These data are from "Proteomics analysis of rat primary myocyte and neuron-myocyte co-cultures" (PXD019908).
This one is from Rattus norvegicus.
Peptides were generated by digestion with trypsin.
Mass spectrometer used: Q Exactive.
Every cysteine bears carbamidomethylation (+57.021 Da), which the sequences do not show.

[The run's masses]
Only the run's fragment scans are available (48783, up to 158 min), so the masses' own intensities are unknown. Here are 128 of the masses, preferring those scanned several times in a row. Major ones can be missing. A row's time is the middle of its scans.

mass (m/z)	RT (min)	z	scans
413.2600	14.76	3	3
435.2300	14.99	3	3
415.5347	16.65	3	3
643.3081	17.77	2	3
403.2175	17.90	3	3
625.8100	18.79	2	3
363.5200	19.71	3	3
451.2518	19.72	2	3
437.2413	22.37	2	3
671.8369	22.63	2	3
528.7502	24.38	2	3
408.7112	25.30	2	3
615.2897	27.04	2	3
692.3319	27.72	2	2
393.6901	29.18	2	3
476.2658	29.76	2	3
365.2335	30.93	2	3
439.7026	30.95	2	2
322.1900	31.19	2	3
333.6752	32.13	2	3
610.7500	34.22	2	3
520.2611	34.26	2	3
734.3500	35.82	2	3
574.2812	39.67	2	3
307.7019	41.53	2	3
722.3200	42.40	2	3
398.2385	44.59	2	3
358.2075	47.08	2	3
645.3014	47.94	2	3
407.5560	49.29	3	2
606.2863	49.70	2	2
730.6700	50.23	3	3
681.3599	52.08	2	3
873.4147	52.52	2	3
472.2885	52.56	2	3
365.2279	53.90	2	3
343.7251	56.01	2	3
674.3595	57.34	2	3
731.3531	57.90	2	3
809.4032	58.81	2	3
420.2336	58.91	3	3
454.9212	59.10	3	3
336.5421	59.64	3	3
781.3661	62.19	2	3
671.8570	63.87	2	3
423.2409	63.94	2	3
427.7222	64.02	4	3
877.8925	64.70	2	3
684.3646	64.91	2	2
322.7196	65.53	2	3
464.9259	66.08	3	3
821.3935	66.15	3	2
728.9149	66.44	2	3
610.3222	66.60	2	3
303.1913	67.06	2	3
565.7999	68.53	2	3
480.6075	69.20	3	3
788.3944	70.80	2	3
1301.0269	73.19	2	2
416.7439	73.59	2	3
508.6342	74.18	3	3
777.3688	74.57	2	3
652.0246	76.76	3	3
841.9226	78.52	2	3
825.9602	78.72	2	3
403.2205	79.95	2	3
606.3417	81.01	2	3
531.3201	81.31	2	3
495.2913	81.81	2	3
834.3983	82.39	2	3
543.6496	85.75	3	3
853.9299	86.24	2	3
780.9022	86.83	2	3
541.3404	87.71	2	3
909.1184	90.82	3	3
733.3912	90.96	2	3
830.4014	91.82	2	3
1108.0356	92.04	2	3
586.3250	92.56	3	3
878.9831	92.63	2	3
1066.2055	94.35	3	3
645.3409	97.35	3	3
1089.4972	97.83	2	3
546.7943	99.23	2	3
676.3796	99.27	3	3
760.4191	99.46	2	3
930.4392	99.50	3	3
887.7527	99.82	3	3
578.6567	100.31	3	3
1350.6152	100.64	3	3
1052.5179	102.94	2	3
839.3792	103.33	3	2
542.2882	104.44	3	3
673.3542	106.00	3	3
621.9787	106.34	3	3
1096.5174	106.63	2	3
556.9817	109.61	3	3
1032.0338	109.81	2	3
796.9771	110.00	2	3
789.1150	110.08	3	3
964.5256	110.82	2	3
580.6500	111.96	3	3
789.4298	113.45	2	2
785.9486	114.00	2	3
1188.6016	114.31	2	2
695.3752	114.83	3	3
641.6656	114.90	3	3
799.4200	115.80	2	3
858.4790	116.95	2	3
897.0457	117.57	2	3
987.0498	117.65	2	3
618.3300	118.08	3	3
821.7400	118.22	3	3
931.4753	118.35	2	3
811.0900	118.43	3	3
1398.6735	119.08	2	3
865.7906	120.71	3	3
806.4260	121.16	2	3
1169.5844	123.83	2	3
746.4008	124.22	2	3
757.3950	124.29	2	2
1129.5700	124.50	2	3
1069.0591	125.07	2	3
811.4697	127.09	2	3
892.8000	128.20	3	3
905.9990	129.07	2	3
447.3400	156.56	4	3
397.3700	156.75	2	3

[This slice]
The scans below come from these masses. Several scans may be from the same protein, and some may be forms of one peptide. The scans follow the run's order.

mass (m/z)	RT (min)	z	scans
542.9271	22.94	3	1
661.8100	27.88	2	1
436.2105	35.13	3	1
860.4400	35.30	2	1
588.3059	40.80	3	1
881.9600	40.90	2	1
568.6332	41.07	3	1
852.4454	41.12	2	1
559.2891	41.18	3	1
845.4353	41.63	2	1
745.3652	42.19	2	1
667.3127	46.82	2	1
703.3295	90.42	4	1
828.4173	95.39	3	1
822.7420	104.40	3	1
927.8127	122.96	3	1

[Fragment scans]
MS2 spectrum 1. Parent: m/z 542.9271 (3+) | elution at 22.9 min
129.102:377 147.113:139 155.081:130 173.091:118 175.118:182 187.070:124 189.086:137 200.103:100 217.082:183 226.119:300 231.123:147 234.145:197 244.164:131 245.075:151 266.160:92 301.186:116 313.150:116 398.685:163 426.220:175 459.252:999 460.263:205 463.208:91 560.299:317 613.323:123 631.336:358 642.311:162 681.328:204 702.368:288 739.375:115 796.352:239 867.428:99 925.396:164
Fragment ions:
y1 +K 147.113
y2 +S 234.145
y4 +PQ 459.252
y5 +T 560.299
y6 +A 631.336
y7 +A 702.368
b2 +KH 266.160
b6 681.328
b7 +D 796.352
b7²⁺ 398.685
b8 +E 925.396
b8²⁺ 463.208
y1-H2O 129.102
y3-NH3²⁺ 173.091
y6-H2O 613.323
int(AD) 187.070
int(DE-CO) 217.082
int(PQ) 226.119
int(DE) 245.075
int(PQS) 313.150
Proposed sequence: KHNETADEAATPQSK
Certainty: confident

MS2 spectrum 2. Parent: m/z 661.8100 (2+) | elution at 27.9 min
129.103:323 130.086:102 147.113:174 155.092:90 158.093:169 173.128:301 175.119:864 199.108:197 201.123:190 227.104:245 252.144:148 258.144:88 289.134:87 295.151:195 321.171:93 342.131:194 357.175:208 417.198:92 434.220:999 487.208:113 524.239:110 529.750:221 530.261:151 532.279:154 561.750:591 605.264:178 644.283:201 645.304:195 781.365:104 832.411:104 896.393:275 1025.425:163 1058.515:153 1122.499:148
Fragment ions:
y1 +K 147.113
y4 +TM(ox)E 524.239
y6 +KE 781.365
y7 +D 896.393
y9 +PE 1122.499
y9²⁺ 561.750
y10²⁺ +S 605.264
b2 +LS 201.123
y1-H2O 129.103
y1-NH3 130.086
y2-H2O 258.144
y9-CH4SO²⁺ 529.750
a2 173.128
int(PED) 342.131
Proposed sequence: LSPEDKETM(ox)EK
Certainty: confident

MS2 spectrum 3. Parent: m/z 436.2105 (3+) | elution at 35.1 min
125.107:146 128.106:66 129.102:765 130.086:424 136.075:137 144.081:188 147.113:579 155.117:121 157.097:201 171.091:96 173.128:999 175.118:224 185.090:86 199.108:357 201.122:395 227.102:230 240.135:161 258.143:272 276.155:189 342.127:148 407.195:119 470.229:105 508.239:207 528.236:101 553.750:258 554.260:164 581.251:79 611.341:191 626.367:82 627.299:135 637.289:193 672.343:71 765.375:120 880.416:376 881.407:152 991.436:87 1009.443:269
Compared with scan 2, this peptide measures about 16.00 Da lighter. Recurring here: that scan's b2 and y1. Moved by the same mass, divided by the ion's charge: scan 2's y4 to 508.239, y6 to 765.375, y7 to 880.416, y9²⁺ to 553.750.
Fragment ions:
y1 +K 147.113
y2 +E 276.155
y3 +M 407.195
y4 +T 508.239
y5 +E 637.289
y6 +K 765.375
y7 +D 880.416
y8 +E 1009.443
y9²⁺ +P 553.750
b2 +LS 201.122
y1-H2O 129.102
y1-NH3 130.086
y2-H2O 258.143
y8-H2O 991.436
a2 173.128
int(SP-CO) 157.097
int(SP) 185.090
int(PE-CO) 199.108
int(PE) 227.102
int(PED) 342.127
Proposed sequence: LSPEDKETMEK
Certainty: confident

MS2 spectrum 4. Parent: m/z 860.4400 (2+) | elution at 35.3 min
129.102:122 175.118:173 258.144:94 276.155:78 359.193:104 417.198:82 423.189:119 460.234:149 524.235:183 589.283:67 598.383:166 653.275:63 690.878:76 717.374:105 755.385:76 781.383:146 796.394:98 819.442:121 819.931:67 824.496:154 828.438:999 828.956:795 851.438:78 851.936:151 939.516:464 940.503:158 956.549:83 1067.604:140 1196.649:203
Against scan 2, this peptide measures about 397.26 Da heavier. The peaks in common include that scan's y4 and y6. Shifted by that mass: scan 2's b2 to 598.383 (b6 here).
Fragment ions:
y2 +EK 276.155
y3 +M(ox) 423.189
y4 +T 524.235
y5 +E 653.275
y6 +K 781.383
b6 598.383
b8 +PE 824.496
b9 +D 939.516
b10 +K 1067.604
b11 +E 1196.649
y1-H2O 129.102
y2-H2O 258.144
y3-CH4SO 359.193
y5-CH4SO 589.283
y6-CH4SO 717.374
precursor-CH4SO²⁺ 828.438
precursor-H2O²⁺ 851.438
precursor-NH3²⁺ 851.936
Proposed sequence: LGGK(me3)LSPEDKETM(ox)EK
Certainty: likely

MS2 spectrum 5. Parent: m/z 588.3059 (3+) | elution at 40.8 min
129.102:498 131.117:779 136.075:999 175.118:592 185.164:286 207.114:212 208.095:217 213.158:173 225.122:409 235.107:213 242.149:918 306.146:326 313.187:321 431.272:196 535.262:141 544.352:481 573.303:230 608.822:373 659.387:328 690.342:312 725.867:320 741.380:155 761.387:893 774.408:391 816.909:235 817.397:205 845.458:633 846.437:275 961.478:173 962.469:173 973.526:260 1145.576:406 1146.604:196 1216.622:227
Fragment ions:
y1 +R 175.118
y3 +QK 431.272
y4 +I 544.352
y5 +D 659.387
y6 +D 774.408
y7 +A 845.458
y8 +K 973.526
y10 +GD 1145.576
y10²⁺ 573.303
y11 +A 1216.622
y11²⁺ 608.822
y12²⁺ +Y 690.342
y13²⁺ +A 725.867
y14²⁺ +A 761.387
b2 +LQ 242.149
b3 +A 313.187
y15-NH3²⁺ 816.909
b2-NH3 225.122
int(AY-CO) 207.114
int(AY) 235.107
int(AAY) 306.146
Imm-Y 136.075
Proposed sequence: LQAAYAGDKADDIQKR
Certainty: confident

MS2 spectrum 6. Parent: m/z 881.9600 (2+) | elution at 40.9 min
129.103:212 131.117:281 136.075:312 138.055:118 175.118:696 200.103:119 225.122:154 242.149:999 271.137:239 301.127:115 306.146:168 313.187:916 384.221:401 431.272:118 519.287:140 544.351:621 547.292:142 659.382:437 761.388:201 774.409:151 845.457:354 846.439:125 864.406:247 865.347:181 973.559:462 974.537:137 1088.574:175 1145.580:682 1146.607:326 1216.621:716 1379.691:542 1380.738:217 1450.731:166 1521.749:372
The same neutral mass as scan 5, at another charge and at about the same time. Shared peaks include scan 5's y3, y4, y5, y6, y7, y10, y11 and y14²⁺.
Fragment ions:
y1 +R 175.118
y3 +QK 431.272
y4 +I 544.351
y5 +D 659.382
y6 +D 774.409
y7 +A 845.457
y8 +K 973.559
y9 +D 1088.574
y10 +G 1145.580
y11 +A 1216.621
y12 +Y 1379.691
y13 +A 1450.731
y14 +A 1521.749
y14²⁺ 761.388
b2 +LQ 242.149
b3 +A 313.187
b4 +A 384.221
b5 +Y 547.292
b2-NH3 225.122
int(QA) 200.103
int(QAA) 271.137
int(AAY) 306.146
Imm-Y 136.075
Proposed sequence: LQAAYAGDKADDIQKR
Certainty: probable

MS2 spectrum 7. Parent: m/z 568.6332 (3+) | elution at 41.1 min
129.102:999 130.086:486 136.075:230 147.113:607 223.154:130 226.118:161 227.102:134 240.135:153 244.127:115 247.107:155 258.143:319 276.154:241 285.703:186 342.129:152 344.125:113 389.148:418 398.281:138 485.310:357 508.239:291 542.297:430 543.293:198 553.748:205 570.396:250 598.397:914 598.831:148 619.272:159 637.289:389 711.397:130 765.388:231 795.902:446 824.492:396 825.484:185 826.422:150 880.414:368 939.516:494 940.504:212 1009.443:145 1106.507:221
Compared with scan 3, this peptide measures about 397.27 Da heavier. The peaks in common include that scan's y1, y2, y4, y5, y6, y7, y8 and y9²⁺. Shifted by that mass: that scan's b2 to 598.397 (b6 here).
Fragment ions:
y1 +K 147.113
y2 +E 276.154
y4 +TM 508.239
y5 +E 637.289
y6 +K 765.388
y7 +D 880.414
y8 +E 1009.443
y9 +P 1106.507
y9²⁺ 553.748
y14²⁺ 795.902
b4 398.281
b6 +LS 598.397
b8 +PE 824.492
b9 +D 939.516
b11²⁺ +KE 598.831
y1-H2O 129.102
y1-NH3 130.086
y2-H2O 258.143
y5-H2O 619.272
a6 570.396
int(PE) 227.102
int(PED) 342.129
Proposed sequence: LGGK(me3)LSPEDKETMEK
Certainty: probable

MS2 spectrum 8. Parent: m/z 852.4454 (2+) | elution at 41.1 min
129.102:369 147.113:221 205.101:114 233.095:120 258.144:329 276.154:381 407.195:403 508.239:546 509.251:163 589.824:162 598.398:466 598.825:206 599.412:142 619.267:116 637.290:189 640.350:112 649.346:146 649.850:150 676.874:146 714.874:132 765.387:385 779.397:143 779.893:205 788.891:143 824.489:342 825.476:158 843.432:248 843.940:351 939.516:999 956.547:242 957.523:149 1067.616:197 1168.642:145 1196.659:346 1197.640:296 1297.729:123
The same neutral mass as scan 7, at another charge and at about the same time. Shared peaks include that scan's b8, b9, b11²⁺, y1, y2, y4, y5 and y6.
Fragment ions:
y1 +K 147.113
y2 +E 276.154
y3 +M 407.195
y4 +T 508.239
y5 +E 637.290
y6 +K 765.387
b6 598.398
b8 +PE 824.489
b9 +D 939.516
b10 +K 1067.616
b11 +E 1196.659
b11²⁺ 598.825
b12²⁺ +T 649.346
b13²⁺ +M 714.874
b14²⁺ +E 779.397
y1-H2O 129.102
y2-H2O 258.144
y5-H2O 619.267
b11-H2O²⁺ 589.824
b12-H2O²⁺ 640.350
precursor-H2O²⁺ 843.432
precursor-NH3²⁺ 843.940
int(TM-CO) 205.101
int(TM) 233.095
b12²⁺ 13C 649.850
b14²⁺ 13C 779.893
Proposed sequence: LGGK(me3)LSPEDKETMEK
Certainty: likely

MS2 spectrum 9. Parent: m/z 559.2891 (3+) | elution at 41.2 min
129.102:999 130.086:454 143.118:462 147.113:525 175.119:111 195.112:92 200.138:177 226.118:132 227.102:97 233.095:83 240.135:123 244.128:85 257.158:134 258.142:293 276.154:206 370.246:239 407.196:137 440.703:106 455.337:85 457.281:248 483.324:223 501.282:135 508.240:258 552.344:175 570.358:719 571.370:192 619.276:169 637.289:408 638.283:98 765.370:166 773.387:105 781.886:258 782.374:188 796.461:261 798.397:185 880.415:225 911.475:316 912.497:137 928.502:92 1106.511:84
Against scan 7, the neutral mass is about 28.03 Da lighter. The peaks in common include scan 7's y1, y2, y4, y5, y6, y7 and y9. Shifted by that mass, divided by the ion's charge: that scan's b4 to 370.246, b6 to 570.358, b8 to 796.461, b9 to 911.475, y14²⁺ to 781.886.
Fragment ions:
y1 +K 147.113
y2 +E 276.154
y3 +M 407.196
y4 +T 508.240
y5 +E 637.289
y6 +K 765.370
y7 +D 880.415
y7²⁺ 440.703
y9 +PE 1106.511
y14²⁺ 781.886
b4 370.246
b5 +L 483.324
b6 +S 570.358
b8 +PE 796.461
b9 +D 911.475
y1-H2O 129.102
y1-NH3 130.086
y2-H2O 258.142
y5-H2O 619.276
y14-NH3²⁺ 773.387
b6-H2O 552.344
a2 143.118
a3 200.138
int(PE) 227.102
int(TM) 233.095
int(DK) 244.128
int(GGK(me)) 257.158
Proposed sequence: LGGK(me)LSPEDKETMEK
Certainty: probable

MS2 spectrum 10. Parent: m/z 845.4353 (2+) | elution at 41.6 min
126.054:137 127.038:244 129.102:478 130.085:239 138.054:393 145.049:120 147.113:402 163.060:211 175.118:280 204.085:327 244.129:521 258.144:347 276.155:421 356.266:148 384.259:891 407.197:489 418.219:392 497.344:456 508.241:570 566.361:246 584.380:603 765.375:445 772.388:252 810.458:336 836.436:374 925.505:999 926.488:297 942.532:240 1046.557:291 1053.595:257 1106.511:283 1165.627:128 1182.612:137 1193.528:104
Relative to scan 9, this peptide measures about 14.01 Da heavier. Shared peaks include that scan's y1, y2, y3, y4, y6 and y9. Moved by the same mass: scan 9's b4 to 384.259, b5 to 497.344, b6 to 584.380, b8 to 810.458, b9 to 925.505.
Fragment ions:
y1 +K 147.113
y2 +E 276.155
y3 +M 407.197
y4 +T 508.241
y6 +KE 765.375
y9 +PED 1106.511
y10 +S 1193.528
b4 384.259
b5 +L 497.344
b6 +S 584.380
b8 +PE 810.458
b9 +D 925.505
b10 +K 1053.595
b14²⁺ 772.388
y1-H2O 129.102
y1-NH3 130.085
y2-H2O 258.144
b6-H2O 566.361
b11-NH3 1165.627
a4 356.266
precursor-H2O²⁺ 836.436
int(DK) 244.129
Proposed sequence: LGGK(me2)LSPEDKETMEK
Certainty: probable

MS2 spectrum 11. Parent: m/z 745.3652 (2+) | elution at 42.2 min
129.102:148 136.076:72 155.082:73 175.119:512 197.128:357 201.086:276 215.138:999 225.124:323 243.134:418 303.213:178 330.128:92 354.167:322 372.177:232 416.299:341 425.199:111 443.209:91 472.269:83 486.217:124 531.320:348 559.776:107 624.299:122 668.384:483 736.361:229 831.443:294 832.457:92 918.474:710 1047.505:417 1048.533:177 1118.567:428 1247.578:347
Fragment ions:
y1 +R 175.119
y2 +K 303.213
y3 +I 416.299
y4 +D 531.320
y5 +H 668.384
y6 +Y 831.443
y7 +S 918.474
y8 +E 1047.505
y9 +A 1118.567
y9²⁺ 559.776
y10 +E 1247.578
y10²⁺ 624.299
b2 +EL 243.134
b3 +E 372.177
b4 +A 443.209
b2-H2O 225.124
b3-H2O 354.167
b4-H2O 425.199
a2 215.138
precursor-H2O²⁺ 736.361
int(EA) 201.086
int(EAE) 330.128
Imm-Y 136.076
Proposed sequence: ELEAESYHDIKR
Certainty: confident

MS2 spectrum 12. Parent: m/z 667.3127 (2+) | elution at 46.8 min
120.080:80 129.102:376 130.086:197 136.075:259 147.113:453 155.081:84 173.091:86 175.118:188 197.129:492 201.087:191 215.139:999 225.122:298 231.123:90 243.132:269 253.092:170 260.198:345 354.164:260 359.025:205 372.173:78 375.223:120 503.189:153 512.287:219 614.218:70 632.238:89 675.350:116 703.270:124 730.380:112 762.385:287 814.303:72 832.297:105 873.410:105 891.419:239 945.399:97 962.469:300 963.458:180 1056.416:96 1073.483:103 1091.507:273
Against scan 11, this peptide measures about 156.11 Da lighter. Shared peaks include scan 11's b2 and b3. Moved by the same mass: scan 11's y2 to 147.113 (y1 here), y3 to 260.198 (y2 here), y4 to 375.223 (y3 here), y5 to 512.287 (y4 here), y6 to 675.350 (y5 here).
Fragment ions:
y1 +K 147.113
y2 +I 260.198
y3 +D 375.223
y4 +H 512.287
y5 +Y 675.350
y6 +S 762.385
y7 +E 891.419
y8 +A 962.469
y9 +E 1091.507
b2 +EL 243.132
b3 +E 372.173
y1-H2O 129.102
y1-NH3 130.086
y7-H2O 873.410
y9-H2O 1073.483
b2-H2O 225.122
b3-H2O 354.164
b9-H2O 1056.416
a2 215.139
int(EA-CO) 173.091
int(EA) 201.087
int(HD) 253.092
int(SYHD) 503.189
Imm-Y 136.075
Proposed sequence: ELEAESYHDIK
Certainty: confident

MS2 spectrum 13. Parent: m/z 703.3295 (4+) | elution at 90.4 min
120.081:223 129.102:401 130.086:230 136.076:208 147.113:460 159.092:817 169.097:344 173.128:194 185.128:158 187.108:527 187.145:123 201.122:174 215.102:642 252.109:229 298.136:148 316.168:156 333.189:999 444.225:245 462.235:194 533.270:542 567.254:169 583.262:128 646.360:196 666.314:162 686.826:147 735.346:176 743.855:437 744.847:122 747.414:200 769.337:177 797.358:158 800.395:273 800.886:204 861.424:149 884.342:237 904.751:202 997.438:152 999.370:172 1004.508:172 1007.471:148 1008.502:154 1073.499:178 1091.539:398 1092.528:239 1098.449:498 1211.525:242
Fragment ions:
y1 +K 147.113
y2 +W 333.189
y3 +E 462.235
y4 +A 533.270
y5 +I 646.360
y6 +T 747.414
y9 +DAA 1004.508
y10 +S 1091.539
y13²⁺ +SGH 686.826
y14²⁺ +N 743.855
y15²⁺ +I 800.395
y19²⁺ 1007.471
b2 +VD 215.102
b6 666.314
b7 +M 797.358
b10 +ADD 1098.449
b11 +L 1211.525
y1-H2O 129.102
y1-NH3 130.086
y2-NH3 316.168
y3-H2O 444.225
y14-NH3²⁺ 735.346
b3-H2O 298.136
a2 187.108
int(TV-CO) 173.128
int(IA) 185.128
int(TV) 201.122
int(NH) 252.109
Imm-W 159.092
Proposed sequence: VDTVNHMADDLINSGHSDAATIAEWK
Certainty: confident

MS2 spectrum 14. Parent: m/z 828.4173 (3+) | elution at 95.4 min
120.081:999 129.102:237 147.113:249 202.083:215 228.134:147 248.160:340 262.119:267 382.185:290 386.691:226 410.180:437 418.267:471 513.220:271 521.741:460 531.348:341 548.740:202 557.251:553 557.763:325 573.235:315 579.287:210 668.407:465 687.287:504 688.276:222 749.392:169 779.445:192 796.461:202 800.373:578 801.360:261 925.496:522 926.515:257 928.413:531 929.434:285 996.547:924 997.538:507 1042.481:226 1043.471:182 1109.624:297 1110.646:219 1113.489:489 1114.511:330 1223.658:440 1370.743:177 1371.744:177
Fragment ions:
y1 +K 147.113
y2 +T 248.160
y4 +GL 418.267
y5 +L 531.348
y6 +H 668.407
y7 +Q 796.461
y8 +E 925.496
y9 +A 996.547
y10 +L 1109.624
y11 +N 1223.658
y12 +F 1370.743
b2 +SN 202.083
b4 +AH 410.180
b5 +Y 573.235
b6 +N 687.287
b7 +L 800.373
b8 +Q 928.413
b9 +N 1042.481
b9²⁺ 521.741
b10 +A 1113.489
b10²⁺ 557.251
y1-H2O 129.102
y7-NH3 779.445
b9-NH3²⁺ 513.220
b10-NH3²⁺ 548.740
a4 382.185
int(NL) 228.134
int(FN) 262.119
Imm-F 120.081
y12 13C 1371.744
Proposed sequence: SNAHYNLQNAFNLAEQHLGLTK
Certainty: confident

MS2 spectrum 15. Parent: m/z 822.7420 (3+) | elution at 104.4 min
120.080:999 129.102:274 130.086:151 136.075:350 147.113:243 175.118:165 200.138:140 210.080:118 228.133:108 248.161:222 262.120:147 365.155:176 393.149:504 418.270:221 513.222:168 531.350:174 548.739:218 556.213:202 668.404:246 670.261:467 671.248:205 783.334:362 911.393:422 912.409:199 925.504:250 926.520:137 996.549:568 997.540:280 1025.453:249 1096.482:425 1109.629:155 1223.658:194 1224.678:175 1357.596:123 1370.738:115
Against scan 14, this peptide measures about 17.03 Da lighter. Shared peaks include scan 14's y4, y5, y6, y8, y9, y10, y11 and y12. Moved by the same mass: scan 14's b4 to 393.149, b5 to 556.213, b6 to 670.261, b7 to 783.334, b8 to 911.393.
Fragment ions:
y1 +K 147.113
y2 +T 248.161
y4 +GL 418.270
y5 +L 531.350
y6 +H 668.404
y8 +EQ 925.504
y9 +A 996.549
y10 +L 1109.629
y11 +N 1223.658
y12 +F 1370.738
b4 393.149
b5 +Y 556.213
b6 +N 670.261
b7 +L 783.334
b8 +Q 911.393
b9 +N 1025.453
b9²⁺ 513.222
b10 +A 1096.482
b10²⁺ 548.739
b12 +FN 1357.596
y1-H2O 129.102
y1-NH3 130.086
a4 365.155
int(NL-CO) 200.138
int(NL) 228.133
int(FN) 262.120
Imm-F 120.080
Imm-Y 136.075
Proposed sequence: SN(-nh3)AHYNLQNAFNLAEQHLGLTK
Certainty: likely

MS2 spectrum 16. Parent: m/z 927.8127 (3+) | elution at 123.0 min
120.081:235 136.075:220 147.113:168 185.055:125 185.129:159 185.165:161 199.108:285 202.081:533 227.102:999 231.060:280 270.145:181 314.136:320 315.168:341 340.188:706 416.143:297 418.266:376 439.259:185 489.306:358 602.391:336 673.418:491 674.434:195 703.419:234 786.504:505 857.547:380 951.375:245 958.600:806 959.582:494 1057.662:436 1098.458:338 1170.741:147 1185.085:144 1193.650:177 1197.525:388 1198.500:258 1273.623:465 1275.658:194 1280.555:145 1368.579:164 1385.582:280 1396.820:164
Fragment ions: no assignments
Proposed sequence: not identified

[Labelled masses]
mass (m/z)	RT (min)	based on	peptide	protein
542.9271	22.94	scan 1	KHNETADEAATPQSK	Nolc1
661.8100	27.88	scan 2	LSPEDKETM(ox)EK	Hspa5
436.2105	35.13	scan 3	LSPEDKETMEK	Hspa5
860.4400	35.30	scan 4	LGGK(me3)LSPEDKETM(ox)EK (uncertain)	Hspa5, if the peptide is right
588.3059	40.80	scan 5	LQAAYAGDKADDIQKR	Sptbn1
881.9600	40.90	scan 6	LQAAYAGDKADDIQKR	Sptbn1
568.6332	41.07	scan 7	LGGK(me3)LSPEDKETMEK	Hspa5
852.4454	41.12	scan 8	LGGK(me3)LSPEDKETMEK (uncertain)	Hspa5, if the peptide is right
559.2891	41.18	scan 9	LGGK(me)LSPEDKETMEK	Hspa5
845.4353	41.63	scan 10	LGGK(me2)LSPEDKETMEK	Hspa5
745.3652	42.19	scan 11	ELEAESYHDIKR	Sptbn1
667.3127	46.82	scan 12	ELEAESYHDIK	Sptbn1
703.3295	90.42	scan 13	VDTVNHMADDLINSGHSDAATIAEWK	Sptbn1
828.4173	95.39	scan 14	SNAHYNLQNAFNLAEQHLGLTK	Sptbn1
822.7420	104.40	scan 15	SN(-nh3)AHYNLQNAFNLAEQHLGLTK (uncertain)	Sptbn1, if the peptide is right
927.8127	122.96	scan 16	unknown	-

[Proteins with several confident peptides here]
- Scans 2, 3, 7, 9 and 10: 2 peptides of Endoplasmic reticulum chaperone BiP (Hspa5, P06761). These scans cover residues 582-596 of its 654 residues. Scans 4 and 8 may belong here too.
- Scans 5, 6, 11, 12, 13 and 14: 5 peptides of Spectrin beta chain (Sptbn1, A6JQC5). These scans cover residues 228-249, 487-498, 1755-1780 and 1870-1885 of its 2363 residues. Scan 15 may belong here too.